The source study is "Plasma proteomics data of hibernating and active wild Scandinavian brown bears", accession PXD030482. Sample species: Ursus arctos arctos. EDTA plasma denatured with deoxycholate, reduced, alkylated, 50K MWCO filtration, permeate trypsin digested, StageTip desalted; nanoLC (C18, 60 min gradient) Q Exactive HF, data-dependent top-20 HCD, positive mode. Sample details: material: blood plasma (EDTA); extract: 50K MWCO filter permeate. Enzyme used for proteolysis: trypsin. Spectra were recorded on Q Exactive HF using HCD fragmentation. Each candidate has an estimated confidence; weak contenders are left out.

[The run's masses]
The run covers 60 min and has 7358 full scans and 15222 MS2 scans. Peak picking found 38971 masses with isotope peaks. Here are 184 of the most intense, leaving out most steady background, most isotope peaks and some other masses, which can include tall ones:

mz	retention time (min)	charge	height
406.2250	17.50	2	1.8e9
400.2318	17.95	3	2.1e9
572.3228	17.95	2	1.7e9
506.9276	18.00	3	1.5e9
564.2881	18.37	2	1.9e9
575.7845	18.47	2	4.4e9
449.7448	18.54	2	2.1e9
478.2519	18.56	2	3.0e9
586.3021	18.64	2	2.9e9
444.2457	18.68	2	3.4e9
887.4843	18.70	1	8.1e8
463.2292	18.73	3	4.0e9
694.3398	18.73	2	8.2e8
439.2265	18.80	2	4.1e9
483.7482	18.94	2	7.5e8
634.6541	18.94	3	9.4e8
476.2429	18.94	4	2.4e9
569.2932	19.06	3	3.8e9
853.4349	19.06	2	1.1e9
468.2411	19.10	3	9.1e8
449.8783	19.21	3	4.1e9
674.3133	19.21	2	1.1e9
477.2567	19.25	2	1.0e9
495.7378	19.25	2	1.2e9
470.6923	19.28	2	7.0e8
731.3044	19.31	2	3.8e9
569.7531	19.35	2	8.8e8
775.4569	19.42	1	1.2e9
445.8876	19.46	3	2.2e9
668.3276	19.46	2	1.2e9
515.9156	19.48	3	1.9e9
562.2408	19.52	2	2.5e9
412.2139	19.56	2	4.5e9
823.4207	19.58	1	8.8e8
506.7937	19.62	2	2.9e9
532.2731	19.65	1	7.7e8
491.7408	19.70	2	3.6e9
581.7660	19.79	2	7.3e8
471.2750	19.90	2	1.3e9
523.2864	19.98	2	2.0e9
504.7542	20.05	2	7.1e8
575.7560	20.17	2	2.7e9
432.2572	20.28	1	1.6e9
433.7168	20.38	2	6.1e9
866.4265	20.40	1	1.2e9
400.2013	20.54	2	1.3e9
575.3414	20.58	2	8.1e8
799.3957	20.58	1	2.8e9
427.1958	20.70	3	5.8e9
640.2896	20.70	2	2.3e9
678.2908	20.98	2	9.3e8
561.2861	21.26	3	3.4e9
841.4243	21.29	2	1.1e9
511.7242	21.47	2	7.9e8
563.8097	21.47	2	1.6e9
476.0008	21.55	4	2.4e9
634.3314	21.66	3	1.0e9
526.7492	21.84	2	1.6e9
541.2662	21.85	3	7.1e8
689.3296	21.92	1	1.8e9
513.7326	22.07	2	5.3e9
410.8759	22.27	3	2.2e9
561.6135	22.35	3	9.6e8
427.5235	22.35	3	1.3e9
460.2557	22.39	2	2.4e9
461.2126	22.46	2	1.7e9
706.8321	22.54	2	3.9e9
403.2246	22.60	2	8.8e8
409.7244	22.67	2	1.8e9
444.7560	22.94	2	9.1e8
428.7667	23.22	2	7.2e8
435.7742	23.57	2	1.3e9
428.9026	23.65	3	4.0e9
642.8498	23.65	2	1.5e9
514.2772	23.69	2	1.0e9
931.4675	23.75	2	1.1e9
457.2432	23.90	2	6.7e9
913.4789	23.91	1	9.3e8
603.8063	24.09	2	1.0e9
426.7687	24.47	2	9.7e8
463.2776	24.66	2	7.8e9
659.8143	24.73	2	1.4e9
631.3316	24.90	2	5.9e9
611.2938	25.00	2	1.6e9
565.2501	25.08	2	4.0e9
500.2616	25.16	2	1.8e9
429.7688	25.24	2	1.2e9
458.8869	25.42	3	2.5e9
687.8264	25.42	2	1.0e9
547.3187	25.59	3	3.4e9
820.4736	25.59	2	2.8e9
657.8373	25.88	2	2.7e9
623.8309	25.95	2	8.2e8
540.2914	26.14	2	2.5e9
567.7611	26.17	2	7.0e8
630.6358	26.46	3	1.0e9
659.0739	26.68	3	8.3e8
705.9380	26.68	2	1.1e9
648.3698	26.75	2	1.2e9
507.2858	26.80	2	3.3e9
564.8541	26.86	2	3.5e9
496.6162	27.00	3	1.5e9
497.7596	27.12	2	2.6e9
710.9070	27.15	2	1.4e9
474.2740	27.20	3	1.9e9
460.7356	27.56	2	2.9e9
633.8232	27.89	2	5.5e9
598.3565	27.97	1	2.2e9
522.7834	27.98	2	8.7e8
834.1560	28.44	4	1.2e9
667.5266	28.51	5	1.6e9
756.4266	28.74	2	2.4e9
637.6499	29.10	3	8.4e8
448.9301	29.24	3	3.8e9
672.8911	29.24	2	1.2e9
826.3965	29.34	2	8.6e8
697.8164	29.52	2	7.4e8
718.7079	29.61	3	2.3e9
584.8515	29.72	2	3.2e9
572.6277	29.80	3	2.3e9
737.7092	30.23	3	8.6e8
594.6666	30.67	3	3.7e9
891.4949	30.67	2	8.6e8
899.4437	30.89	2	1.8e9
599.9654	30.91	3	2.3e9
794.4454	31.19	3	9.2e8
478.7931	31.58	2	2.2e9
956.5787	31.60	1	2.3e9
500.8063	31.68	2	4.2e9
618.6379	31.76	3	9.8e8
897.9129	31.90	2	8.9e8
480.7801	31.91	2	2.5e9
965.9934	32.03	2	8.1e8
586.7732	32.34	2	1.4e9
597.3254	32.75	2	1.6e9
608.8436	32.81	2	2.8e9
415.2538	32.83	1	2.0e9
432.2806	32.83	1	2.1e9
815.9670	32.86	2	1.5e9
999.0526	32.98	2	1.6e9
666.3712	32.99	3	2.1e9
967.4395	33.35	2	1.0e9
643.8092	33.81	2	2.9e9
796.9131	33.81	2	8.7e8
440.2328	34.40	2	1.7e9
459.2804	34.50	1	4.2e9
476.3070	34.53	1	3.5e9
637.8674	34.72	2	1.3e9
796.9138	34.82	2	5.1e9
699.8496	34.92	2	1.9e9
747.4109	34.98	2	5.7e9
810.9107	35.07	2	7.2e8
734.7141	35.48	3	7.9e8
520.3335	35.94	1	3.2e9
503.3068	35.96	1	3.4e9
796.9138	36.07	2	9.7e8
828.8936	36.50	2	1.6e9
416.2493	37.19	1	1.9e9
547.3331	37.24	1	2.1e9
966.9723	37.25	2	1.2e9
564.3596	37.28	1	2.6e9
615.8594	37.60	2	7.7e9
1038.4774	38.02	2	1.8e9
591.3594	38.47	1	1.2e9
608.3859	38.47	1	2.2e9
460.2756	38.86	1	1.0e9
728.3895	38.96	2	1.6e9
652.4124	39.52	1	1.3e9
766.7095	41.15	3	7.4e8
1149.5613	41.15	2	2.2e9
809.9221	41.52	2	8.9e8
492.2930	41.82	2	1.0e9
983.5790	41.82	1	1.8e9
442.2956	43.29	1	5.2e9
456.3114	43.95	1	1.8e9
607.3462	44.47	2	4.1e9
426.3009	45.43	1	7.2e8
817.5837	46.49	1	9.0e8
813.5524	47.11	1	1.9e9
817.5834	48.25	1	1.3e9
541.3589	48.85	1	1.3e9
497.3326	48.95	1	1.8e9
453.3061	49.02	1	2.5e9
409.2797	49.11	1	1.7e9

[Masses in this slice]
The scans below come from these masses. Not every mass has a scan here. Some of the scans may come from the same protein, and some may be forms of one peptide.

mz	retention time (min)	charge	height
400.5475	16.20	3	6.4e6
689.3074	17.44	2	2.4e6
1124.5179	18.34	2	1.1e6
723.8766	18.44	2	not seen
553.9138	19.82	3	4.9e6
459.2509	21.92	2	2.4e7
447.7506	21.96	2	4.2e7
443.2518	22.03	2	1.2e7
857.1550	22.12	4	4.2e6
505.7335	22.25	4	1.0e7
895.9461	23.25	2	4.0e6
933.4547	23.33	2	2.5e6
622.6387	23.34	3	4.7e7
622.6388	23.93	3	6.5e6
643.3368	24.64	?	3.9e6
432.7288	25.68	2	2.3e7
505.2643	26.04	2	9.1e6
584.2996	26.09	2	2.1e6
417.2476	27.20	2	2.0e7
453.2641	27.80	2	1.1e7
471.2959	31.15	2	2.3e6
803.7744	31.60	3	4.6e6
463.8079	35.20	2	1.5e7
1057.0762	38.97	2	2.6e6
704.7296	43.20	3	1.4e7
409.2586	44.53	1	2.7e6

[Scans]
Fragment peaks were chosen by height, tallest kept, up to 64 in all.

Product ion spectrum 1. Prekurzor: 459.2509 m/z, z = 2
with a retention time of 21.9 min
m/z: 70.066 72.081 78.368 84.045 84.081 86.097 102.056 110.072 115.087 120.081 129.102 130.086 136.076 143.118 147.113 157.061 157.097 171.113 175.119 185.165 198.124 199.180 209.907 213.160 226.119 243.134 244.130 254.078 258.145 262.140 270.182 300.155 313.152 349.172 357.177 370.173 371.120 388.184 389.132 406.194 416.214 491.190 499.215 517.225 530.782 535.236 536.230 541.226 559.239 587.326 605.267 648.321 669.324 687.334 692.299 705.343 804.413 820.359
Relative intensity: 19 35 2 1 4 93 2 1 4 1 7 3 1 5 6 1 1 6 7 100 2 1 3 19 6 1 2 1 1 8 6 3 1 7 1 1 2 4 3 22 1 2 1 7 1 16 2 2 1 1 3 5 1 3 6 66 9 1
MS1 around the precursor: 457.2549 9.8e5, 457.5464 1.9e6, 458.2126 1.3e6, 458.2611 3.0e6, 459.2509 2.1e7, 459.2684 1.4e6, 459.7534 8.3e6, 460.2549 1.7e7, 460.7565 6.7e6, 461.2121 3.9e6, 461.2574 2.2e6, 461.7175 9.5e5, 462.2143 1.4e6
Peaks accounted for:
| m/z | ion |
|---|---|
| 147.11 | y1+ +K |
| 262.14 | y2+ +D |
| 349.17 | y3+ +S |
| 406.19 | y4+ +G |
| 535.24 | y5+ +E |
| 648.32 | y6+ +L |
| 705.34 | y7+ +G |
| 804.41 | y8+ +V |
| 213.16 | b2+ +LV |
| 270.18 | b3+ +G |
| 129.10 | y1-H2O+ |
| 130.09 | y1-NH3+ |
| 244.13 | y2-H2O+ |
| 388.18 | y4-H2O+ |
| 517.23 | y5-H2O+ |
| 687.33 | y7-H2O+ |
| 185.17 | a2+ |
| 143.12 | int GL-CO |
| 157.10 | int VG |
| 171.11 | int GL |
| 243.13 | int LE |
| 300.16 | int GLE |
| 357.18 | int GLEG |
| 389.13 | int EGSD |
| 72.08 | immonium V |
| 84.05 | immonium E-H2O |
| 84.08 | immonium K-NH3 |
| 86.10 | immonium L/I |
| 102.06 | immonium E |
What it could be: {"LVGLEGSDK": 0.99}
From: Ficolin-1-like (LOC103679946, A0A8M1FYK6, Ursus maritimus)

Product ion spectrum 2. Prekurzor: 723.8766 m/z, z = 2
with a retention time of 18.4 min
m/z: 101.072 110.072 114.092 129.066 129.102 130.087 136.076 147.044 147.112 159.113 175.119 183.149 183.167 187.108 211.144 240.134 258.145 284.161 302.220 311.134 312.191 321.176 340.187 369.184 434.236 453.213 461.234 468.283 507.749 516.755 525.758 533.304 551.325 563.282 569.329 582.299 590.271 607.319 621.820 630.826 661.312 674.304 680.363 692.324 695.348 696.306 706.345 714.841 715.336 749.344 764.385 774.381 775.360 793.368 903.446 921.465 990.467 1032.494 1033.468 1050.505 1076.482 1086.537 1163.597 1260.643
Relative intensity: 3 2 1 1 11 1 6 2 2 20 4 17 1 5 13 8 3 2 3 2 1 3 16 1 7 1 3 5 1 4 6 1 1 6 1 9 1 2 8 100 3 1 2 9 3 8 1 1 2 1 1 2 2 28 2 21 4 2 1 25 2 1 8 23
Peaks accounted for:
| m/z | ion |
|---|---|
| 175.12 | y1+ +R |
| 434.24 | y4+ +GTT |
| 563.28 | y5+ +E |
| 692.32 | y6+ +E |
| 793.37 | y7+ +T |
| 921.47 | y8+ +K |
| 461.23 | y8++ |
| 1050.51 | y9+ +E |
| 525.76 | y9++ |
| 1163.60 | y10+ +L |
| 582.30 | y10++ |
| 1260.64 | y11+ +P |
| 630.83 | y11++ |
| 680.36 | y12++ +V |
| 187.11 | b2+ +SV |
| 284.16 | b3+ +P |
| 674.30 | y6-H2O+ |
| 775.36 | y7-H2O+ |
| 903.45 | y8-H2O+ |
| 1032.49 | y9-H2O+ |
| 516.76 | y9-H2O++ |
| 621.82 | y11-H2O++ |
| 159.11 | a2+ |
| 183.15 | int PL-CO |
| 211.14 | int PL |
| 240.13 | int EK-H2O |
| 258.15 | int EK |
| 340.19 | int PLE |
| 468.28 | int PLEK |
| 569.33 | int PLEKT |
What it could be: {"SVPLEKTEEGTTR": 0.99}
From: a variant or close relative of Thiol proteinase inhibitor (KNG1, A0A384D9F9, Ursus maritimus)

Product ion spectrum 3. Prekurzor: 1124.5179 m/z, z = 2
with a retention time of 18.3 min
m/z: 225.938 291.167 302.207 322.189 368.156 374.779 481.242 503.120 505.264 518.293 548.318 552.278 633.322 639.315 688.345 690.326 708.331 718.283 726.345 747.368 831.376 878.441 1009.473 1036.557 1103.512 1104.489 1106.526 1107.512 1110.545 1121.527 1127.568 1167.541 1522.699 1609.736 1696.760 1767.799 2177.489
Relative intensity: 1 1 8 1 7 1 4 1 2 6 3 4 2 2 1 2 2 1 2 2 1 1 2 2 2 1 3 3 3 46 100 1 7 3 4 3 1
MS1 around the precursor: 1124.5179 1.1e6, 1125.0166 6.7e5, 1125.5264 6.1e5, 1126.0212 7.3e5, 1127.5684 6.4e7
Peaks accounted for:
| m/z | ion |
|---|---|
| 505.26 | y4+ |
| 633.32 | y5+ +Q |
| 1167.54 | y11+ |
| 1522.70 | y14+ +PEE |
| 1609.74 | y15+ +S |
| 1696.76 | y16+ +S |
| 1767.80 | y17+ +A |
| 1009.47 | y19++ +HL |
| 368.16 | b3+ +TEH |
| 481.24 | b4+ +L |
| 552.28 | b5+ +A |
| 639.32 | b6+ +S |
| 726.35 | b7+ +S |
| 708.33 | b7-H2O+ |
What it could be: {"TEHLASSPEESTTSSAQTQEK": 0.90}
From: Thiol proteinase inhibitor (KNG1, A0A384D9F9, Ursus maritimus)

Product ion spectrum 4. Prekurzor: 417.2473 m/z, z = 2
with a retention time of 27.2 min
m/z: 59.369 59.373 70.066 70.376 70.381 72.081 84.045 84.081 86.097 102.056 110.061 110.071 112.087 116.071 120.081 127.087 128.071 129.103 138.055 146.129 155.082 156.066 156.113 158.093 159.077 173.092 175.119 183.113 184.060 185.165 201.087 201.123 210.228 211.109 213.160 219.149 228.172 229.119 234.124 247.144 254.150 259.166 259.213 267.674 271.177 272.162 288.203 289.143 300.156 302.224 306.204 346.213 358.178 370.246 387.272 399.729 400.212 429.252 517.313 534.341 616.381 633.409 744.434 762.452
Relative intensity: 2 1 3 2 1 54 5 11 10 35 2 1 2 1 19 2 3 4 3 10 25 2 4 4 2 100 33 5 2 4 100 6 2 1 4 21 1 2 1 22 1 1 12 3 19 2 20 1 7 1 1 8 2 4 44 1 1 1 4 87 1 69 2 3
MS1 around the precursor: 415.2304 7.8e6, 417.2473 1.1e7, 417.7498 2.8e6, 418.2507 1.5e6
Peaks accounted for:
| m/z | ion |
|---|---|
| 175.12 | y1+ +R |
| 288.20 | y2+ +I |
| 387.27 | y3+ +V |
| 534.34 | y4+ +F |
| 267.67 | y4++ |
| 633.41 | y5+ +V |
| 762.45 | y6+ +E |
| 201.09 | b2+ +AE |
| 300.16 | b3+ +V |
| 158.09 | y1-NH3+ |
| 271.18 | y2-NH3+ |
| 370.25 | y3-NH3+ |
| 517.31 | y4-NH3+ |
| 616.38 | y5-NH3+ |
| 744.43 | y6-H2O+ |
| 173.09 | a2+ |
| 272.16 | a3+ |
| 185.17 | int VI-CO |
| 201.12 | int EV-CO |
| 211.11 | int EV-H2O |
| 213.16 | int VI |
| 219.15 | int VF-CO |
| 229.12 | int EV |
| 247.14 | int VF |
| 346.21 | int VFV |
| 72.08 | immonium V |
| 84.05 | immonium E-H2O |
| 86.10 | immonium L/I |
| 102.06 | immonium E |
| 112.09 | immonium R-NH3 |
| 120.08 | immonium F |
What it could be: {"AEVFVIR": 0.99}
From: Thiol proteinase inhibitor (KNG1, A0A384D9F9, Ursus maritimus)

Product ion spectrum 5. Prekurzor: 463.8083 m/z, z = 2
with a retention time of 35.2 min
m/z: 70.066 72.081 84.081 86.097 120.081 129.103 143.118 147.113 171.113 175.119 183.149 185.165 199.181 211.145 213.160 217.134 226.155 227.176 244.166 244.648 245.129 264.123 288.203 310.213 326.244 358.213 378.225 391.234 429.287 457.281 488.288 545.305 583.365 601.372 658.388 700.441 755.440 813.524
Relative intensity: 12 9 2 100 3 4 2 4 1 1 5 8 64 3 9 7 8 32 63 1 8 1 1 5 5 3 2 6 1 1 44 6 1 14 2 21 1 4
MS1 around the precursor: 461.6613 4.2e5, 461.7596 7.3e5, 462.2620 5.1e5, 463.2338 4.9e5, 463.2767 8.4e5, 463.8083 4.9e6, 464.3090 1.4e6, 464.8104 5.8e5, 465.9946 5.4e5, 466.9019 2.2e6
Peaks accounted for:
| m/z | ion |
|---|---|
| 147.11 | y1+ +K |
| 244.17 | y2+ +P |
| 391.23 | y3+ +F |
| 488.29 | y4+ +P |
| 244.65 | y4++ |
| 601.37 | y5+ +L |
| 700.44 | y6+ +V |
| 813.52 | y7+ +L |
| 227.18 | b2+ +LL |
| 326.24 | b3+ +V |
| 129.10 | y1-H2O+ |
| 226.16 | y2-H2O+ |
| 199.18 | a2+ |
| 183.15 | int LP-CO |
| 185.17 | int LV-CO |
| 211.15 | int LP |
| 213.16 | int LV |
| 217.13 | int PF-CO |
| 245.13 | int PF |
| 310.21 | int VLP |
| 358.21 | int LPF |
| 457.28 | int VLPF |
| 70.07 | immonium P |
| 72.08 | immonium V |
| 84.08 | immonium K-NH3 |
| 86.10 | immonium L/I |
| 120.08 | immonium F |
What it could be: {"LLVLPFPK": 0.99}
From: Fetuin B (FETUB, A0A452RLE8, Ursus americanus)

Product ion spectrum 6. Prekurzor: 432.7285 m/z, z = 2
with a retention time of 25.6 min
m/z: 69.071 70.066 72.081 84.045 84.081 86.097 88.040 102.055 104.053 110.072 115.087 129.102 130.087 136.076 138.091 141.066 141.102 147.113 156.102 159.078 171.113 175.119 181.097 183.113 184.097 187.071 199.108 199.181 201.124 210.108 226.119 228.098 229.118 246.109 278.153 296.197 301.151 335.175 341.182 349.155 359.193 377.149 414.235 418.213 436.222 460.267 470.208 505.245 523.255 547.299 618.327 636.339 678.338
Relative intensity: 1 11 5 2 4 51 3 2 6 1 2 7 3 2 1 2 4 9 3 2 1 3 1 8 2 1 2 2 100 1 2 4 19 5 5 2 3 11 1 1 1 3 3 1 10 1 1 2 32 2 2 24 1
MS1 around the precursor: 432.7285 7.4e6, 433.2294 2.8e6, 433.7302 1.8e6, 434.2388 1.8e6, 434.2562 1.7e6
Peaks accounted for:
| m/z | ion |
|---|---|
| 147.11 | y1+ +K |
| 278.15 | y2+ +M |
| 335.18 | y3+ +G |
| 436.22 | y4+ +T |
| 523.26 | y5+ +S |
| 636.34 | y6+ +I |
| 229.12 | b2+ +DL |
| 129.10 | y1-H2O+ |
| 130.09 | y1-NH3+ |
| 418.21 | y4-H2O+ |
| 505.25 | y5-H2O+ |
| 618.33 | y6-H2O+ |
| 88.04 | a1+ |
| 201.12 | a2+ |
| 141.07 | int TG-H2O |
| 159.08 | int TG |
| 228.10 | int STG-H2O |
| 246.11 | int STG |
| 359.19 | int ISTG |
| 377.15 | int STGM |
| 84.08 | immonium K-NH3 |
| 86.10 | immonium L/I |
| 104.05 | immonium M |
What it could be: {"DLISTGMK": 0.99}
From: Alpha-hemoglobin-stabilizing protein (AHSP, A0A452R912, Ursus americanus)

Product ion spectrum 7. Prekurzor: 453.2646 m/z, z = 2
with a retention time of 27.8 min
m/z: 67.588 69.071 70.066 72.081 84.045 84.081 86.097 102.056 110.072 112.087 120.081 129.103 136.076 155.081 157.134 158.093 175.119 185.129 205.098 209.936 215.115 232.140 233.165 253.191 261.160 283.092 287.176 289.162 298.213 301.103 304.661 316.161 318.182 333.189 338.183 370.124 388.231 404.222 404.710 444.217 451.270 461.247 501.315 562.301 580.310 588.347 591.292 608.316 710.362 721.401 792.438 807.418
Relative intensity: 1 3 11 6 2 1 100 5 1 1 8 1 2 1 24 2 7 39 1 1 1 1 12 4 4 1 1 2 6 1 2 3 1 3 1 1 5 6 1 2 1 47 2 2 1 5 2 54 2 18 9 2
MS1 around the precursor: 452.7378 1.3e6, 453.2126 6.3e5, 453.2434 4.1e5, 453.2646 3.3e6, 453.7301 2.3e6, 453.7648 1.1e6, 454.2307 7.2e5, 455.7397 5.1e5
Peaks accounted for:
| m/z | ion |
|---|---|
| 175.12 | y1+ +R |
| 232.14 | y2+ +G |
| 333.19 | y3+ +T |
| 404.22 | y4+ +A |
| 461.25 | y5+ +G |
| 608.32 | y6+ +F |
| 304.66 | y6++ |
| 721.40 | y7+ +I |
| 792.44 | y8+ +A |
| 185.13 | b2+ +IA |
| 298.21 | b3+ +I |
| 158.09 | y1-NH3+ |
| 215.12 | y2-NH3+ |
| 316.16 | y3-NH3+ |
| 444.22 | y5-NH3+ |
| 591.29 | y6-NH3+ |
| 157.13 | a2+ |
| 205.10 | int FG |
| 233.17 | int IF-CO |
| 261.16 | int IF |
| 318.18 | int IFG |
| 86.10 | immonium L/I |
| 112.09 | immonium R-NH3 |
| 120.08 | immonium F |
What it could be: {"IAIFGATGR": 0.99}
From: Flavin reductase (NADPH) (BLVRB, A0A452SX24, Ursus americanus)

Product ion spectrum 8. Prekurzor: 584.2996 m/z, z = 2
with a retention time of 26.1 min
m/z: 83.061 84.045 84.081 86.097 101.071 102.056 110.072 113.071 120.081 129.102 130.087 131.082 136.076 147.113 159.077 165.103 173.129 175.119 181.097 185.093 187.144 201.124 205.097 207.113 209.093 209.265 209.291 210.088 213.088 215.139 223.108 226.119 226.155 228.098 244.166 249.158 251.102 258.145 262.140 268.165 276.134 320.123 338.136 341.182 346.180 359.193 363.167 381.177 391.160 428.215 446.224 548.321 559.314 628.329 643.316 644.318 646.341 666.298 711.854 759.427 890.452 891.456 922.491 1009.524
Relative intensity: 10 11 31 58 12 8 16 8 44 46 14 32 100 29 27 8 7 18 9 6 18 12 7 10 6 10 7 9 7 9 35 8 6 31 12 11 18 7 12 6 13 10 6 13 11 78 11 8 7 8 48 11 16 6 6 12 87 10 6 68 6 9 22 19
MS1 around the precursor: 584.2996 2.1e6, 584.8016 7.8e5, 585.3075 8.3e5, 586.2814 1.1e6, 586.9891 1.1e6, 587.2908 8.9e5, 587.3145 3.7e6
Peaks accounted for:
| m/z | ion |
|---|---|
| 147.11 | y1+ +K |
| 262.14 | y2+ +D |
| 359.19 | y3+ +P |
| 446.22 | y4+ +S |
| 559.31 | y5+ +L |
| 646.34 | y6+ +S |
| 759.43 | y7+ +L |
| 922.49 | y8+ +Y |
| 1009.52 | y9+ +S |
| 159.08 | b2+ +AS |
| 129.10 | y1-H2O+ |
| 130.09 | y1-NH3+ |
| 341.18 | y3-H2O+ |
| 428.22 | y4-H2O+ |
| 628.33 | y6-H2O+ |
| 228.10 | b3-H2O+ |
| 391.16 | b4-H2O+ |
| 131.08 | a2+ |
| 173.13 | int LS-CO |
| 185.09 | int SP |
| 201.12 | int LS |
| 213.09 | int PD |
| 223.11 | int SY-CO |
| 251.10 | int SY |
| 320.12 | int SSY-H2O |
| 338.14 | int SSY |
| 84.08 | immonium K-NH3 |
| 86.10 | immonium L/I |
| 136.08 | immonium Y |
What it could be: {"ASSYLSLSPDK": 0.99}
From: Ig-like domain-containing protein (A0A452QAK1, Ursus americanus)

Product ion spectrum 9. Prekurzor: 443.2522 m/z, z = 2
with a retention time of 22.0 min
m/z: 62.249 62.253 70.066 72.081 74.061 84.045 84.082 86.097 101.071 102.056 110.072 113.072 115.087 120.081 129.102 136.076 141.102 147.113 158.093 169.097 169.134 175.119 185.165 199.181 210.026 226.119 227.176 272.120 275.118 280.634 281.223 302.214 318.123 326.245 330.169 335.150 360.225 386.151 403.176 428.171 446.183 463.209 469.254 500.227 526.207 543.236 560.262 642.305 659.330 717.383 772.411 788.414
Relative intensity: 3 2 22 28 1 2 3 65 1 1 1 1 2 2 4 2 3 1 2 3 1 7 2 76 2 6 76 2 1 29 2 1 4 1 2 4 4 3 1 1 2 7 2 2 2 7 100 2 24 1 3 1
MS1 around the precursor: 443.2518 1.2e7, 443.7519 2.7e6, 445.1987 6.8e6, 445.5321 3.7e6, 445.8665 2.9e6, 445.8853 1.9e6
Peaks accounted for:
| m/z | ion |
|---|---|
| 175.12 | y1+ +R |
| 335.15 | y2+ +C(cam) |
| 463.21 | y3+ +Q |
| 560.26 | y4+ +P |
| 280.63 | y4++ |
| 659.33 | y5+ +V |
| 330.17 | y5++ |
| 772.41 | y6+ +L |
| 227.18 | b2+ +LL |
| 326.25 | b3+ +V |
| 158.09 | y1-NH3+ |
| 318.12 | y2-NH3+ |
| 446.18 | y3-NH3+ |
| 543.24 | y4-NH3+ |
| 272.12 | y4-NH3++ |
| 642.31 | y5-NH3+ |
| 199.18 | a2+ |
| 226.12 | int PQ |
| 386.15 | int PQC(cam) |
| 70.07 | immonium P |
| 72.08 | immonium V |
| 84.05 | immonium Q-NH3 |
| 86.10 | immonium L/I |
| 101.07 | immonium Q |
What it could be: {"LLVPQC(cam)R": 0.99}
From: Pulmonary surfactant-associated protein B (SFTPB, A0A384CVA8, Ursus maritimus)

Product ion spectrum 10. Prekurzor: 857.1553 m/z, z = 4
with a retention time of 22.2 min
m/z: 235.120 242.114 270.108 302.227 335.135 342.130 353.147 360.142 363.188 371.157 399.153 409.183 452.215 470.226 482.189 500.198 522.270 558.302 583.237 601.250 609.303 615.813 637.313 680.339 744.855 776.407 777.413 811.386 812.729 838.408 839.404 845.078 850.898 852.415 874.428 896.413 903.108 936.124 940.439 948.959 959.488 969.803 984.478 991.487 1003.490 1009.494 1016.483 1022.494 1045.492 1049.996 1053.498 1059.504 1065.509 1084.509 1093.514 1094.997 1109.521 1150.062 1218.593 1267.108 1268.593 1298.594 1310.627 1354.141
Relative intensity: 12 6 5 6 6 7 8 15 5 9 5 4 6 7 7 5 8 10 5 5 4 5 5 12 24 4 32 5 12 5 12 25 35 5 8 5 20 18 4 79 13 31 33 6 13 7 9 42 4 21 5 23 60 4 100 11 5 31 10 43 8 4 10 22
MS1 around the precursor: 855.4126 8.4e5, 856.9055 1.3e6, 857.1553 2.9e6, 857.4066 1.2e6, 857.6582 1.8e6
Peaks accounted for:
| m/z | ion |
|---|---|
| 558.30 | y5+ |
| 959.49 | y9+ |
| 615.81 | y11++ +RD |
| 680.34 | y12++ +E |
| 744.86 | y13++ +E |
| 850.90 | y15++ +PD |
| 948.96 | y17++ +PV |
| 984.48 | y18++ +A |
| 1050.00 | y19++ +M |
| 1093.51 | y20++ +S |
| 1150.06 | y21++ +I |
| 1218.59 | y22++ +H |
| 812.73 | y22+++ |
| 1267.11 | y23++ +P |
| 845.08 | y23+++ |
| 1310.63 | y24++ +S |
| 1354.14 | y25++ +S |
| 903.11 | y25+++ |
| 936.12 | y26+++ +V |
| 969.80 | y27+++ +T |
| 1003.49 | y28+++ +T |
| 1022.49 | y29+++ +G |
| 1065.51 | y30+++ +E |
| 360.14 | b3+ +TEE |
| 940.44 | y17-NH3++ |
| 1084.51 | y20-H2O++ |
| 342.13 | b3-H2O+ |
| 399.15 | b4-H2O+ |
| 500.20 | b5-H2O+ |
| 601.25 | b6-H2O+ |
| 852.42 | parent-H2O++++ |
| 235.12 | int PH |
| 409.18 | int SSPH |
| 637.31 | int PHISMA |
What it could be: {"TEEGTTVSSPHISMAPVPDEERDSGKEQGPTR isolated at M+1": 0.99}
From: Thiol proteinase inhibitor (KNG1, A0A384D9F9, Ursus maritimus)

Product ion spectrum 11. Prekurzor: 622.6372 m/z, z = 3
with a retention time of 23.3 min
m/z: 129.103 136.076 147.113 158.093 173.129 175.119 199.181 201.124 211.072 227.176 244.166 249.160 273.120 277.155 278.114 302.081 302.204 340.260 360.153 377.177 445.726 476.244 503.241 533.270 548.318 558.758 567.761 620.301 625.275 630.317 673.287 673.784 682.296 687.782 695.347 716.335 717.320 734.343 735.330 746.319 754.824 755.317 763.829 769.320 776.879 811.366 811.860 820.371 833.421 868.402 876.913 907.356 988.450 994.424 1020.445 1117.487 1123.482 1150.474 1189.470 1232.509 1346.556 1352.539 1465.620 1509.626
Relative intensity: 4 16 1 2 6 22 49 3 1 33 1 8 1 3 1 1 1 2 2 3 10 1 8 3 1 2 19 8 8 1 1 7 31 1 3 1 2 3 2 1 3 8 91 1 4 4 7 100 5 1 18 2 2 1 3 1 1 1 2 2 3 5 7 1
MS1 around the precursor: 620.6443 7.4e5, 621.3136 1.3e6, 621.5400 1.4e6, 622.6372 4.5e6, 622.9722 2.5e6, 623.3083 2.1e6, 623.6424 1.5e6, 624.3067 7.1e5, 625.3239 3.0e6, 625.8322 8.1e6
Peaks accounted for:
| m/z | ion |
|---|---|
| 175.12 | y1+ +R |
| 377.18 | y3+ +SD |
| 476.24 | y4+ +V |
| 533.27 | y5+ +G |
| 620.30 | y6+ +S |
| 734.34 | y7+ +N |
| 445.73 | y8++ +R |
| 503.24 | y9++ +N(deam) |
| 567.76 | y10++ +E |
| 625.28 | y11++ +D |
| 682.30 | y12++ +N |
| 763.83 | y13++ +Y |
| 820.37 | y14++ +I |
| 876.91 | y15++ +L |
| 227.18 | b2+ +LL |
| 340.26 | b3+ +I |
| 158.09 | y1-NH3+ |
| 273.12 | y2-NH3+ |
| 360.15 | y3-NH3+ |
| 716.34 | y7-H2O+ |
| 717.32 | y7-NH3+ |
| 988.45 | y9-NH3+ |
| 1117.49 | y10-NH3+ |
| 558.76 | y10-H2O++ |
| 1232.51 | y11-NH3+ |
| 1346.56 | y12-NH3+ |
| 673.29 | y12-H2O++ |
| 673.78 | y12-NH3++ |
| 1509.63 | y13-NH3+ |
| 754.82 | y13-H2O++ |
| 755.32 | y13-NH3++ |
| 811.37 | y14-H2O++ |
| 811.86 | y14-NH3++ |
| 868.40 | y15-NH3++ |
| 199.18 | a2+ |
| 249.16 | int IY-CO |
| 277.16 | int IY |
| 278.11 | int YN |
| 136.08 | immonium Y |
What it could be: {"LLIYNDEN(deam)RNSGVSDR": 0.95}
From: Ig-like domain-containing protein (A0A452QJG8, Ursus americanus)

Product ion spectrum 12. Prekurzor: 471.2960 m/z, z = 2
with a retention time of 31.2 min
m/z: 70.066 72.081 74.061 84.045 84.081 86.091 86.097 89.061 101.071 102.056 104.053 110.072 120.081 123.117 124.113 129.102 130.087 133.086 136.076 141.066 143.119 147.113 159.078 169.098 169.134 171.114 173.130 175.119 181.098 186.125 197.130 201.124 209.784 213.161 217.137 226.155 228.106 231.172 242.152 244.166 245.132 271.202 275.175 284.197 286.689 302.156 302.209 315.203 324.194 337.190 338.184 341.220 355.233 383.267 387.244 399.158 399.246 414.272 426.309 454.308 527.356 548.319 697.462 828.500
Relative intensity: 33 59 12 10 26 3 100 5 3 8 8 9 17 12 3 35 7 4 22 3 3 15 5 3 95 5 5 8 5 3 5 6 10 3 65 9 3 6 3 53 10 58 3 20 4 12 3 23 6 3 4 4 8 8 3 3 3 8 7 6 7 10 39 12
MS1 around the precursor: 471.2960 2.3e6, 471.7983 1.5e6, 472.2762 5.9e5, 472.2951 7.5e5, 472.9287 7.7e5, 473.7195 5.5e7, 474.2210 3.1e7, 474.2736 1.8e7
Peaks accounted for:
| m/z | ion |
|---|---|
| 147.11 | y1+ +K |
| 244.17 | y2+ +P |
| 315.20 | y3+ +A |
| 414.27 | y4+ +V |
| 527.36 | y5+ +L |
| 697.46 | y7+ +GL |
| 828.50 | y8+ +M |
| 245.13 | b2+ +LM |
| 302.16 | b3+ +G |
| 129.10 | y1-H2O+ |
| 130.09 | y1-NH3+ |
| 226.16 | y2-H2O+ |
| 217.14 | a2+ |
| 143.12 | int GL-CO |
| 169.10 | int AP |
| 171.11 | int GL |
| 213.16 | int LV |
| 284.20 | int GLL |
| 383.27 | int GLLV |
| 70.07 | immonium P |
| 72.08 | immonium V |
| 84.08 | immonium K-NH3 |
| 86.10 | immonium L/I |
| 104.05 | immonium M |
What it could be: {"LMGLLVAPK": 0.99}
From: Proline-rich acidic protein 1 isoform X1 (PRAP1, A0A384BP22, Ursus maritimus)

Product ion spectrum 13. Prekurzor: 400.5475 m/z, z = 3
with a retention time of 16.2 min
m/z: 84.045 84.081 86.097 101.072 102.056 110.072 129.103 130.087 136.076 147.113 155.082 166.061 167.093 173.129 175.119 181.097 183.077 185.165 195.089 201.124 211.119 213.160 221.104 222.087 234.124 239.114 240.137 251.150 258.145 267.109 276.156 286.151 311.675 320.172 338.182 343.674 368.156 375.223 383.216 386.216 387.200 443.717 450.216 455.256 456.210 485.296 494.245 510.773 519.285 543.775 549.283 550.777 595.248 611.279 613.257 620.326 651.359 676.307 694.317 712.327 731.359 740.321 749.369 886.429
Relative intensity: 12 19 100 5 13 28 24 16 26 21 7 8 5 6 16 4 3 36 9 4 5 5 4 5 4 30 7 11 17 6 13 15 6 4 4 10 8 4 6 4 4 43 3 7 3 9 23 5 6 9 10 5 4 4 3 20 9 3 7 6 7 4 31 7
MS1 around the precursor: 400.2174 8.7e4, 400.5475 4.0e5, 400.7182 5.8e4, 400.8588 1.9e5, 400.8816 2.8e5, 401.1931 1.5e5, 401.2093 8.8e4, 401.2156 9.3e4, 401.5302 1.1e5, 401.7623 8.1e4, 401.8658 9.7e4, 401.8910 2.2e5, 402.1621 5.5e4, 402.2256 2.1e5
Peaks accounted for:
| m/z | ion |
|---|---|
| 147.11 | y1+ +K |
| 276.16 | y2+ +E |
| 375.22 | y3+ +V |
| 620.33 | y6+ +GST |
| 749.37 | y7+ +E |
| 886.43 | y8+ +H |
| 443.72 | y8++ |
| 494.25 | y9++ +T |
| 543.78 | y10++ +V |
| 213.16 | b2+ +LV |
| 129.10 | y1-H2O+ |
| 130.09 | y1-NH3+ |
| 258.15 | y2-H2O+ |
| 731.36 | y7-H2O+ |
| 185.17 | a2+ |
| 173.13 | int VT-CO |
| 201.12 | int VT |
| 211.12 | int TH-CO |
| 221.10 | int TH-H2O |
| 239.11 | int TH |
| 267.11 | int HE |
| 320.17 | int VTH-H2O |
| 338.18 | int VTH |
| 368.16 | int THE |
| 84.05 | immonium E-H2O |
| 84.08 | immonium K-NH3 |
| 86.10 | immonium L/I |
| 102.06 | immonium E |
| 110.07 | immonium H |
What it could be: {"LVTHEGSTVEK": 0.99}
From: Ig-like domain-containing protein (A0A452QAK1, Ursus americanus)

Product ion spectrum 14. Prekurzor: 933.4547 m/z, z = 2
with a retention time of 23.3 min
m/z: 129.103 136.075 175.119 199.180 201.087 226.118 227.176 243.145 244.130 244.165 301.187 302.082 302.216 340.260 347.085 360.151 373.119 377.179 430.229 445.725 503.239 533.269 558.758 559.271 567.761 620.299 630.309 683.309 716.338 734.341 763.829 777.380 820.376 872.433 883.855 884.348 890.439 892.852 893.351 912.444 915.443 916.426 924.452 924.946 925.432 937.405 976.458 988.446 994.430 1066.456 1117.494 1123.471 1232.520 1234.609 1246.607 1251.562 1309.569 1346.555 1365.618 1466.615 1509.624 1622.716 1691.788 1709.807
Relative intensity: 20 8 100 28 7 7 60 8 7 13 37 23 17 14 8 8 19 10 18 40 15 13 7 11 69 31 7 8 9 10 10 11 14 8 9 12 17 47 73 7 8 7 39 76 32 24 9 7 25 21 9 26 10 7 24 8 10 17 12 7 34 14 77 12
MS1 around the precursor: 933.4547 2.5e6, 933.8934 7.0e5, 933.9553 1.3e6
The same neutral mass as scan 11, in a different charge state and at about the same time. The peaks in common include that scan's y5+, y6+, y7+, y8++, y9++, y10++, y13++ and y14++.
Peaks accounted for:
| m/z | ion |
|---|---|
| 175.12 | y1+ +R |
| 377.18 | y3+ +SD |
| 533.27 | y5+ +GV |
| 620.30 | y6+ +S |
| 734.34 | y7+ +N |
| 890.44 | y8+ +R |
| 445.73 | y8++ |
| 503.24 | y9++ +N(deam) |
| 567.76 | y10++ +E |
| 763.83 | y13++ +YND |
| 820.38 | y14++ +I |
| 227.18 | b2+ +LL |
| 340.26 | b3+ +I |
| 976.46 | b8+ |
| 1246.61 | b10+ +RN |
| 1691.79 | b15+ |
| 360.15 | y3-NH3+ |
| 716.34 | y7-H2O+ |
| 872.43 | y8-H2O+ |
| 988.45 | y9-NH3+ |
| 1117.49 | y10-NH3+ |
| 558.76 | y10-H2O++ |
| 1232.52 | y11-NH3+ |
| 1346.56 | y12-NH3+ |
| 1509.62 | y13-NH3+ |
| 1622.72 | y14-NH3+ |
| 199.18 | a2+ |
| 924.45 | parent-H2O++ |
| 924.95 | parent-NH3++ |
| 226.12 | int SGV-H2O |
| 244.13 | int SGV |
| 136.08 | immonium Y |
What it could be: {"LLIYNDEN(deam)RNSGVSDR": 0.99}
From: Ig-like domain-containing protein (A0A452QJG8, Ursus americanus)

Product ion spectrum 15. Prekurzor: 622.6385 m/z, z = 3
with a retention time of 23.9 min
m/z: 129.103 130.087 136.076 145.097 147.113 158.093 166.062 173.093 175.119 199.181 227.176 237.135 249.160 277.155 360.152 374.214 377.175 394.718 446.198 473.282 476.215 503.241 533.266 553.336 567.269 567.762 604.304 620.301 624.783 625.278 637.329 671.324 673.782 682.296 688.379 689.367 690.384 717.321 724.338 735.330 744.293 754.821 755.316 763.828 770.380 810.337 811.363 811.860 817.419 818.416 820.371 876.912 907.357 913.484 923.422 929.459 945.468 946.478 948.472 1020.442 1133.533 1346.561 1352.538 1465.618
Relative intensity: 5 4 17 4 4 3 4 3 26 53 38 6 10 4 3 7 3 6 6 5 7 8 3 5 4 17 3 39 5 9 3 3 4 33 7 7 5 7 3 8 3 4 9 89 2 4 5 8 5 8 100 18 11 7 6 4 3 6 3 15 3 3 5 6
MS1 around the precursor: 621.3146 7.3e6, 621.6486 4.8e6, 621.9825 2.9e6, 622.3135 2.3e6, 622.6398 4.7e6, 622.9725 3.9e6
Same neutral mass as scan 14, in a different charge state. A modification may sit on another residue here, which would move the fragments between the two sites. The peaks in common include scan 14's y1+, y3+, y5+, y6+, y9++, y10++, y13++ and y14++.
Peaks accounted for:
| m/z | ion |
|---|---|
| 175.12 | y1+ +R |
| 377.18 | y3+ +SD |
| 533.27 | y5+ +GV |
| 620.30 | y6+ +S |
| 735.33 | y7+ +N(deam) |
| 503.24 | y9++ +NR |
| 567.76 | y10++ +E |
| 625.28 | y11++ +D |
| 682.30 | y12++ +N |
| 763.83 | y13++ +Y |
| 820.37 | y14++ +I |
| 876.91 | y15++ +L |
| 227.18 | b2+ +LL |
| 158.09 | y1-NH3+ |
| 360.15 | y3-NH3+ |
| 717.32 | y7-H2O+ |
| 1346.56 | y12-NH3+ |
| 673.78 | y12-NH3++ |
| 754.82 | y13-H2O++ |
| 755.32 | y13-NH3++ |
| 811.36 | y14-H2O++ |
| 811.86 | y14-NH3++ |
| 199.18 | a2+ |
| 249.16 | int IY-CO |
| 277.16 | int IY |
| 136.08 | immonium Y |
What it could be: {"LLIYNDENRN(deam)SGVSDR": 0.98}
From: Ig-like domain-containing protein (A0A452QJG8, Ursus americanus)

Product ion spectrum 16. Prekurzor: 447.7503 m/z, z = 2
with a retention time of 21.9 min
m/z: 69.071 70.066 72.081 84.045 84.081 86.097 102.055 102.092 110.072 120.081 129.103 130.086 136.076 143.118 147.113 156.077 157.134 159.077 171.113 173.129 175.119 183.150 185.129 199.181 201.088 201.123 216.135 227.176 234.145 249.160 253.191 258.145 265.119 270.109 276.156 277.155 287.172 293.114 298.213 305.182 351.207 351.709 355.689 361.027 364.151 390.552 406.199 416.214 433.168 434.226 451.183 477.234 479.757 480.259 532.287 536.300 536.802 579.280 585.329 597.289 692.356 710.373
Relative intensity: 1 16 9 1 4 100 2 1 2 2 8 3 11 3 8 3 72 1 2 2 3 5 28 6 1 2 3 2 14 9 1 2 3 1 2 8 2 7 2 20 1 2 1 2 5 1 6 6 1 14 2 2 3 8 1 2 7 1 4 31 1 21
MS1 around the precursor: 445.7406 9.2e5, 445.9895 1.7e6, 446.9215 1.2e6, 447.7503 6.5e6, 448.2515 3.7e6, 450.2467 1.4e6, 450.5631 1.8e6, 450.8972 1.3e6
Peaks accounted for:
| m/z | ion |
|---|---|
| 147.11 | y1+ +K |
| 234.15 | y2+ +S |
| 305.18 | y3+ +A |
| 434.23 | y4+ +E |
| 597.29 | y5+ +Y |
| 710.37 | y6+ +I |
| 355.69 | y6++ |
| 185.13 | b2+ +AL |
| 298.21 | b3+ +I |
| 129.10 | y1-H2O+ |
| 130.09 | y1-NH3+ |
| 216.14 | y2-H2O+ |
| 287.17 | y3-H2O+ |
| 416.21 | y4-H2O+ |
| 579.28 | y5-H2O+ |
| 692.36 | y6-H2O+ |
| 157.13 | a2+ |
| 159.08 | int AS |
| 199.18 | int LI-CO |
| 201.09 | int EA |
| 227.18 | int LI |
| 249.16 | int IY-CO |
| 265.12 | int YE-CO |
| 277.16 | int IY |
| 293.11 | int YE |
| 364.15 | int YEA |
| 406.20 | int IYE |
| 451.18 | int YEAS |
| 477.23 | int IYEA |
| 84.05 | immonium E-H2O |
| 84.08 | immonium K-NH3 |
| 86.10 | immonium L/I |
| 102.06 | immonium E |
| 136.08 | immonium Y |
What it could be: {"ALIYEASK": 0.99}
From: Ig-like domain-containing protein (A0A452SP17, Ursus americanus)

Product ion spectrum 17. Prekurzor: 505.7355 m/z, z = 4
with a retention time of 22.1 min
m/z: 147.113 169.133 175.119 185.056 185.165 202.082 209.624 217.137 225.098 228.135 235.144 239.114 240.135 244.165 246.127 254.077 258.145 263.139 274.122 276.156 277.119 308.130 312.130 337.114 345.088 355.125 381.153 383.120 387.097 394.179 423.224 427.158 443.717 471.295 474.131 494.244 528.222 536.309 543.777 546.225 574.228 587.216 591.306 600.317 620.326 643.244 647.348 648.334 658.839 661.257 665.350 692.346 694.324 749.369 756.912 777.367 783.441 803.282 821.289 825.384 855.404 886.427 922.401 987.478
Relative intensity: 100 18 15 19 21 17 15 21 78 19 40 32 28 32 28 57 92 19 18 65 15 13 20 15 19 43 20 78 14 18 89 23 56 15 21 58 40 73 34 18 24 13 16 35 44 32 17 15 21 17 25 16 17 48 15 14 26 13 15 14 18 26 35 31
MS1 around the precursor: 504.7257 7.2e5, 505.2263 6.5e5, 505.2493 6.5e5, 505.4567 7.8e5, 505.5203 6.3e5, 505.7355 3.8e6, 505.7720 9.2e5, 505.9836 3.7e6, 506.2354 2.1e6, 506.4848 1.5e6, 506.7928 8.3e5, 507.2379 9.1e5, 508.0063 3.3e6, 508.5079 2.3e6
Relative to scan 13, the neutral mass is about 820.29 Da heavier. The peaks in common include scan 13's y1+, y2+, y6+, y7+, y8+, y8++, y9++ and y10++.
Peaks accounted for:
| m/z | ion |
|---|---|
| 147.11 | y1+ +K |
| 276.16 | y2+ +E |
| 620.33 | y6+ |
| 749.37 | y7+ +E |
| 886.43 | y8+ +H |
| 443.72 | y8++ |
| 987.48 | y9+ +T |
| 494.24 | y9++ |
| 543.78 | y10++ +V |
| 600.32 | y11++ +L |
| 225.10 | b2+ +SH |
| 312.13 | b3+ +S |
| 661.26 | b6+ +SFS(fo) |
| 821.29 | b7+ +C(cam) |
| 258.15 | y2-H2O+ |
| 591.31 | y11-H2O++ |
| 381.15 | b4-H2O+ |
| 528.22 | b5-H2O+ |
| 643.24 | b6-H2O+ |
| 803.28 | b7-H2O+ |
| 239.11 | int TH |
| 246.13 | int C(cam)L-CO |
| 274.12 | int C(cam)L |
What it could be: {"SHSSFS(fo)C(cam)LVTHEGSTVEK": 0.70, "SHSS(fo)FSC(cam)LVTHEGSTVEK": 0.15}
From: Ig-like domain-containing protein (A0A452QAK1, Ursus americanus)

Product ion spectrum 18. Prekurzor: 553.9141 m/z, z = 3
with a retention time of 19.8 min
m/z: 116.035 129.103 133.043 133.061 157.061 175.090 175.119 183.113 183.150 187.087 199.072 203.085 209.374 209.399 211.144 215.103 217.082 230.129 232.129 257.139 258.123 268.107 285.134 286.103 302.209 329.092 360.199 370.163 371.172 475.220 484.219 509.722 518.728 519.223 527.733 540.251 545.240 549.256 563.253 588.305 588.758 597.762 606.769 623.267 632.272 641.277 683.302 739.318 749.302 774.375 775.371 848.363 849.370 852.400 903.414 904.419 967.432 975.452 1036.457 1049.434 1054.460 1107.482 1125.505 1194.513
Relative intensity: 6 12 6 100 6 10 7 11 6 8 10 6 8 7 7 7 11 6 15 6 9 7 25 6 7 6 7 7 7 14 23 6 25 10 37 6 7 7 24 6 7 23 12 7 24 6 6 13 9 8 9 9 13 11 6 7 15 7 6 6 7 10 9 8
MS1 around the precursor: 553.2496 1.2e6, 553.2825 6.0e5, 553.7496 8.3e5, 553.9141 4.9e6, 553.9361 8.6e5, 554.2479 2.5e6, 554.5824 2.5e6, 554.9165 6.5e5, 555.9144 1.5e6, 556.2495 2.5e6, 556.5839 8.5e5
Peaks accounted for:
| m/z | ion |
|---|---|
| 133.06 | y1+ +N |
| 232.13 | y2+ +V |
| 285.13 | b2+ +FH |
| 739.32 | b6+ |
| 370.16 | b6++ |
| 852.40 | b7+ +L |
| 967.43 | b8+ +D |
| 484.22 | b8++ |
| 1054.46 | b9+ +S |
| 527.73 | b9++ |
| 1125.51 | b10+ +A |
| 563.25 | b10++ |
| 606.77 | b11++ +S |
| 116.04 | y1-NH3+ |
| 215.10 | y2-NH3+ |
| 903.41 | y9-H2O+ |
| 1036.46 | b9-H2O+ |
| 518.73 | b9-H2O++ |
| 1107.48 | b10-H2O+ |
| 1194.51 | b11-H2O+ |
| 597.76 | b11-H2O++ |
| 641.28 | b12-H2O++ |
| 257.14 | a2+ |
| 199.07 | int SE-H2O |
| 217.08 | int SE |
| 904.42 | y9-H2O+ M+1 |
What it could be: {"FHTSHELDSASSEVN": 0.99}
From: Secreted phosphoprotein 1 (SPP1, A0A452SB87, Ursus americanus)

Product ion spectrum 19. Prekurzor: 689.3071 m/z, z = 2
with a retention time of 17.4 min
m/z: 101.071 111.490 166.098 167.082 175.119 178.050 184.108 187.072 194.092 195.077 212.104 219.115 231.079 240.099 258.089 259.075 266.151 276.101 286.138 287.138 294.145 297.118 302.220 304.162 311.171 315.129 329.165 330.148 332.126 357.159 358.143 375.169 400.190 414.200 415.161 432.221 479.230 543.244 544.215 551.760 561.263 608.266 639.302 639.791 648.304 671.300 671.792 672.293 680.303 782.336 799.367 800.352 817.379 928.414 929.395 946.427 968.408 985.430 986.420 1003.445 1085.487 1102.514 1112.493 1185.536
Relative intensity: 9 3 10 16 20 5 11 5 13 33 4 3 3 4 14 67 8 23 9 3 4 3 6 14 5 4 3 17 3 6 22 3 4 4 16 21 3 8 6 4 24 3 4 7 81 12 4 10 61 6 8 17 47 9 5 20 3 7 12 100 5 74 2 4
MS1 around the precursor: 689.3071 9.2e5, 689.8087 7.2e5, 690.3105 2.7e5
Peaks accounted for:
| m/z | ion |
|---|---|
| 175.12 | y1+ +R |
| 304.16 | y2+ +E |
| 432.22 | y3+ +Q |
| 561.26 | y4+ +E |
| 817.38 | y6+ +QQ |
| 946.43 | y7+ +E |
| 1003.45 | y8+ +G |
| 1102.51 | y9+ +V |
| 551.76 | y9++ |
| 276.10 | b2+ +QM(ox) |
| 375.17 | b3+ +V |
| 287.14 | y2-NH3+ |
| 672.29 | y5-NH3+ |
| 799.37 | y6-H2O+ |
| 800.35 | y6-NH3+ |
| 400.19 | y6-H2O++ |
| 928.41 | y7-H2O+ |
| 929.40 | y7-NH3+ |
| 985.43 | y8-H2O+ |
| 986.42 | y8-NH3+ |
| 1085.49 | y9-NH3+ |
| 212.10 | b2-CH4SO+ |
| 258.09 | b2-H2O+ |
| 259.08 | b2-NH3+ |
| 311.17 | b3-CH4SO+ |
| 357.16 | b3-H2O+ |
| 358.14 | b3-NH3+ |
| 415.16 | b4-NH3+ |
| 101.07 | a1+ |
| 680.30 | parent-H2O++ |
| 187.07 | int GE |
| 286.14 | int VGE |
| 297.12 | int GEQ-H2O |
| 315.13 | int GEQ |
| 414.20 | int VGEQ |
What it could be: {"QM(ox)VGEQQEQER": 0.99}
From: Alpha-hemoglobin-stabilizing protein (AHSP, A0A452R912, Ursus americanus)

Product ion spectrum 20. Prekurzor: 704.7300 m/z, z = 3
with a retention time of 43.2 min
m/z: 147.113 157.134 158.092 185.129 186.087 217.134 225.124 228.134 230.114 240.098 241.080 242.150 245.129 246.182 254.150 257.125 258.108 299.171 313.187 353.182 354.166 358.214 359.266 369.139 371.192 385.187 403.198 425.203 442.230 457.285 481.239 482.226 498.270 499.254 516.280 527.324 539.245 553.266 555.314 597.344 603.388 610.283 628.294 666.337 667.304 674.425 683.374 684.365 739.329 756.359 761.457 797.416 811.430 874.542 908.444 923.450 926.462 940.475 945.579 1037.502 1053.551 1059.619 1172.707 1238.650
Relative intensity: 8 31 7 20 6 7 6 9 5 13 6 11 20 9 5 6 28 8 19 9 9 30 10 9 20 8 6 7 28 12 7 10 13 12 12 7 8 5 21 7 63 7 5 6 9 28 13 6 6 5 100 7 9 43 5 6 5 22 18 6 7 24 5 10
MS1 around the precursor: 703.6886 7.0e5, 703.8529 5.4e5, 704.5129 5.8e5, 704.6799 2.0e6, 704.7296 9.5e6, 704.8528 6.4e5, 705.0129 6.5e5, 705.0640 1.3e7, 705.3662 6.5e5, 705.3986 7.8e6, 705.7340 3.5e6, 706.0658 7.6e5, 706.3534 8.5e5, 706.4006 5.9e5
Peaks accounted for:
| m/z | ion |
|---|---|
| 147.11 | y1+ +K |
| 246.18 | y2+ +V |
| 359.27 | y3+ +L |
| 603.39 | y5+ +PF |
| 674.43 | y6+ +A |
| 761.46 | y7+ +S |
| 874.54 | y8+ +L |
| 945.58 | y9+ +A |
| 1059.62 | y10+ +N |
| 1172.71 | y11+ +L |
| 185.13 | b2+ +AL |
| 313.19 | b3+ +Q |
| 442.23 | b4+ +E |
| 555.31 | b5+ +L |
| 683.37 | b6+ +Q |
| 811.43 | b7+ +Q |
| 940.48 | b8+ +E |
| 1053.55 | b9+ +L |
| 1238.65 | b11+ +NA |
| 425.20 | b4-NH3+ |
| 923.45 | b8-NH3+ |
| 157.13 | a2+ |
| 158.09 | int NA-CO |
| 186.09 | int NA |
| 217.13 | int PF-CO |
| 228.13 | int LN |
| 230.11 | int QE-CO |
| 240.10 | int QE-H2O |
| 242.15 | int LQ |
| 245.13 | int PF |
| 257.13 | int QQ |
| 258.11 | int QE |
| 299.17 | int LNA |
| 353.18 | int LQE-H2O |
| 358.21 | int PFL |
| 371.19 | int LQE |
| 403.20 | int SAPF |
| 457.29 | int PFLV |
| 499.25 | int QELQ |
What it could be: {"ALQELQQELNALSAPFLVK": 0.99}
From: Alpha-hemoglobin-stabilizing protein (AHSP, A0A452R912, Ursus americanus)

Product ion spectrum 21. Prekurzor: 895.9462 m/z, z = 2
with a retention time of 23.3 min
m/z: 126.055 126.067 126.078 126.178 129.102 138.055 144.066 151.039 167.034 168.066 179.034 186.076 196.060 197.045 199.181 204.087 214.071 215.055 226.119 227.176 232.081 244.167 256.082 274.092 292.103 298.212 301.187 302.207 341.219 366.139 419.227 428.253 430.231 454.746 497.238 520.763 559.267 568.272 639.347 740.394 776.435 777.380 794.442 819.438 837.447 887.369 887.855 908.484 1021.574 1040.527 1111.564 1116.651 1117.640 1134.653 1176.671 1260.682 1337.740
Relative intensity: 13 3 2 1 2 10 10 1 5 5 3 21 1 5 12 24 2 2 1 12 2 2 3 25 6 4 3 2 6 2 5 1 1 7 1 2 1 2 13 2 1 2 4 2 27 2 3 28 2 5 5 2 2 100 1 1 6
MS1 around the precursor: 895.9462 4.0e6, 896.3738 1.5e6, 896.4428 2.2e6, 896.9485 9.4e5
Peaks accounted for:
| m/z | ion |
|---|---|
| 244.17 | y2+ +PK |
| 341.22 | y3+ +P |
| 428.25 | y4+ +S |
| 639.35 | y6+ +PN |
| 740.39 | y7+ +T |
| 837.45 | y8+ +P |
| 419.23 | y8++ |
| 908.48 | y9+ +A |
| 454.75 | y9++ |
| 1021.57 | y10+ +I |
| 227.18 | b2+ +II |
| 298.21 | b3+ +A |
| 794.44 | b8+ |
| 129.10 | y1-H2O+ |
| 819.44 | y8-H2O+ |
| 776.44 | b8-H2O+ |
| 199.18 | a2+ |
| 138.06 | ox HexNAc fragment |
| 144.07 | ox HexNAc fragment |
| 168.07 | ox HexNAc-2H2O |
| 186.08 | ox HexNAc-H2O |
| 204.09 | ox HexNAc |
| 274.09 | ox NeuAc-H2O |
| 292.10 | ox NeuAc |
| 366.14 | ox HexHexNAc |
| 1134.65 | Y0+ |
| 1337.74 | Y1+ |
| 497.24 | int PTPNS |
What it could be: {"IIAPTPNSPPK and O-linked sugar of composition HexNAc1Hex1NeuAc1 (+656.228 Da), position not fixed by the fragments": 0.90}
From: Fetuin B (FETUB, A0A452RLE8, Ursus americanus)

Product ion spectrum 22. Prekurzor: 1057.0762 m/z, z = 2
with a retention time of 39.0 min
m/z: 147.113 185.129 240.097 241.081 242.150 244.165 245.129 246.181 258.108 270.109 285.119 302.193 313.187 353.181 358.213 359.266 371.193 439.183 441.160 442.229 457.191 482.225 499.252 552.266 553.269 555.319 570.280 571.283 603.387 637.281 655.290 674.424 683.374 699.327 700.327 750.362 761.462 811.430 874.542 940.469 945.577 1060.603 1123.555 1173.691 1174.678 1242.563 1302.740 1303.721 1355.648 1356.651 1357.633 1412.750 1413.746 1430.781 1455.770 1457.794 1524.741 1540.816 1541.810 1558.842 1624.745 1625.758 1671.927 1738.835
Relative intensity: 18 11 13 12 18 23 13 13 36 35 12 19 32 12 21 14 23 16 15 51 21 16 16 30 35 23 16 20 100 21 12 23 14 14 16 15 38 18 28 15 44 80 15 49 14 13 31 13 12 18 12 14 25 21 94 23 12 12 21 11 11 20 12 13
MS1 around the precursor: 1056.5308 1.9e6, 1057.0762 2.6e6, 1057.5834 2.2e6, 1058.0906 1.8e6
Compared with scan 20, this peptide measures about 0.97 Da heavier. Shared peaks include that scan's y1+, y2+, y3+, y5+, y6+, y7+, y8+ and y9+. Moved by the same mass: that scan's y10+ to 1060.60, y11+ to 1173.69.
Peaks accounted for:
| m/z | ion |
|---|---|
| 147.11 | y1+ +K |
| 246.18 | y2+ +V |
| 359.27 | y3+ +L |
| 603.39 | y5+ +PF |
| 674.42 | y6+ +A |
| 761.46 | y7+ +S |
| 874.54 | y8+ +L |
| 945.58 | y9+ +A |
| 1060.60 | y10+ +N(deam) |
| 1173.69 | y11+ +L |
| 1302.74 | y12+ +E |
| 1430.78 | y13+ +Q |
| 1558.84 | y14+ +Q |
| 1671.93 | y15+ +L |
| 185.13 | b2+ +AL |
| 313.19 | b3+ +Q |
| 442.23 | b4+ +E |
| 555.32 | b5+ +L |
| 683.37 | b6+ +Q |
| 811.43 | b7+ +Q |
| 940.47 | b8+ +E |
| 1413.75 | y13-NH3+ |
| 1541.81 | y14-NH3+ |
| 240.10 | int QE-H2O |
| 242.15 | int LQ |
| 245.13 | int PF |
| 258.11 | int QE |
| 353.18 | int LQE-H2O |
| 358.21 | int PFL |
| 371.19 | int LQE |
| 499.25 | int QELQ |
What it could be: {"ALQELQQELN(deam)ALSAPFLVK": 0.90}
From: Alpha-hemoglobin-stabilizing protein (AHSP, A0A452R912, Ursus americanus)

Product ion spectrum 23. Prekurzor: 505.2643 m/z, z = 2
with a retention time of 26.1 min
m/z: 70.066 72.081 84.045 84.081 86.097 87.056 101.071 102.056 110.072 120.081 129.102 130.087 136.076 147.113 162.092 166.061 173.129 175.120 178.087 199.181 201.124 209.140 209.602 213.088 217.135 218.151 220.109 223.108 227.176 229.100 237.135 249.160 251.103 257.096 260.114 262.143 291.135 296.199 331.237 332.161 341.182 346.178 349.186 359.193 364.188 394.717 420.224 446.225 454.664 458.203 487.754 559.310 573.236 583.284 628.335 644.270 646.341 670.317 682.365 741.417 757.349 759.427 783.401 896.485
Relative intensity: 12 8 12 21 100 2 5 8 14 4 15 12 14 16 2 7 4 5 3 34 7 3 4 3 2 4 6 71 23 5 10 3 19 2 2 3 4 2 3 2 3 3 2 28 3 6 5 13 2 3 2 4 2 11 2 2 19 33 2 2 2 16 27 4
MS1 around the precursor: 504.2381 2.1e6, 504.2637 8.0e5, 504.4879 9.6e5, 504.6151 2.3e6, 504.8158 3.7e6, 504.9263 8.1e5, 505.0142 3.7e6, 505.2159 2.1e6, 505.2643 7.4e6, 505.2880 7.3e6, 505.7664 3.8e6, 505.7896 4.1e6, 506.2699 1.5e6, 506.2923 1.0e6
Compared with scan 8, this peptide measures about 158.07 Da lighter. Recurring here: that scan's y1+, y2+, y3+, y4+, y5+, y6+ and y7+.
Peaks accounted for:
| m/z | ion |
|---|---|
| 147.11 | y1+ +K |
| 262.14 | y2+ +D |
| 359.19 | y3+ +P |
| 446.23 | y4+ +S |
| 559.31 | y5+ +L |
| 646.34 | y6+ +S |
| 759.43 | y7+ +L |
| 251.10 | b2+ +SY |
| 364.19 | b3+ +L |
| 129.10 | y1-H2O+ |
| 130.09 | y1-NH3+ |
| 341.18 | y3-H2O+ |
| 628.34 | y6-H2O+ |
| 741.42 | y7-H2O+ |
| 346.18 | b3-H2O+ |
| 223.11 | a2+ |
| 173.13 | int LS-CO |
| 201.12 | int LS |
| 213.09 | int PD |
| 70.07 | immonium P |
| 84.08 | immonium K-NH3 |
| 86.10 | immonium L/I |
| 136.08 | immonium Y |
What it could be: {"SYLSLSPDK": 0.99}
From: Ig-like domain-containing protein (A0A452QAK1, Ursus americanus)

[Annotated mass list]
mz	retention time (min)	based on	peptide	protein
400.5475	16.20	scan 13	LVTHEGSTVEK	Ig-like domain-containing protein (A0A452QAK1)
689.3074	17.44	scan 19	QM(ox)VGEQQEQER	AHSP
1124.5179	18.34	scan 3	TEHLASSPEESTTSSAQTQEK	KNG1
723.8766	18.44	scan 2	SVPLEKTEEGTTR	a variant or close relative of KNG1
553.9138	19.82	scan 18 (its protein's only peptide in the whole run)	FHTSHELDSASSEVN	SPP1 (rests on one peptide)
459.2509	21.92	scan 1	LVGLEGSDK	Ficolin-1-like (A0A8M1FYK6)
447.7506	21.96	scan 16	ALIYEASK	Ig-like domain-containing protein (A0A452SP17)
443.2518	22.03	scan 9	LLVPQC(cam)R	SFTPB
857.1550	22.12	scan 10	TEEGTTVSSPHISMAPVPDEERDSGKEQGPTR isolated at M+1	KNG1
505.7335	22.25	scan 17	SHSSFS(fo)C(cam)LVTHEGSTVEK (site uncertain)	Ig-like domain-containing protein (A0A452QAK1)
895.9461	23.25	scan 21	IIAPTPNSPPK with O-linked sugar of composition HexNAc1Hex1NeuAc1 (+656.228 Da); the site is not settled	FETUB
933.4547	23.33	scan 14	LLIYNDEN(deam)RNSGVSDR	Ig-like domain-containing protein (A0A452QJG8)
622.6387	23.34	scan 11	LLIYNDEN(deam)RNSGVSDR	Ig-like domain-containing protein (A0A452QJG8)
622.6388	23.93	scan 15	LLIYNDENRN(deam)SGVSDR	Ig-like domain-containing protein (A0A452QJG8)
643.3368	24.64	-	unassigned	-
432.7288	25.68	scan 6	DLISTGMK	AHSP
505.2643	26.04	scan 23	SYLSLSPDK	Ig-like domain-containing protein (A0A452QAK1)
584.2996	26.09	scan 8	ASSYLSLSPDK	Ig-like domain-containing protein (A0A452QAK1)
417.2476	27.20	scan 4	AEVFVIR	KNG1
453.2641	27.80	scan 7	IAIFGATGR	BLVRB
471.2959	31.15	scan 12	LMGLLVAPK	PRAP1
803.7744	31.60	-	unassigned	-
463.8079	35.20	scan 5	LLVLPFPK	FETUB
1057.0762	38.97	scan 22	ALQELQQELN(deam)ALSAPFLVK	AHSP
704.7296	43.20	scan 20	ALQELQQELNALSAPFLVK	AHSP
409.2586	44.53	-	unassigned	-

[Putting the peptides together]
- Scans 2, 3, 4 and 10: 4 peptides of Thiol proteinase inhibitor (KNG1, A0A384D9F9, Ursus maritimus) or of its close relatives.
- Scans 5 and 21: 2 peptides of Fetuin B (FETUB, A0A452RLE8, Ursus americanus). These scans cover residues 287-297 and 357-364 of its 386 residues.
- Scans 6, 19, 20 and 22: 3 peptides of Alpha-hemoglobin-stabilizing protein (AHSP, A0A452R912, Ursus americanus). These scans cover residues 9-16 and 55-84 of its 99 residues.
- Scans 8, 13, 17 and 23: 4 peptides of Ig-like domain-containing protein (A0A452QAK1, Ursus americanus). These scans cover residues 140-150 and 153-170 of its 178 residues.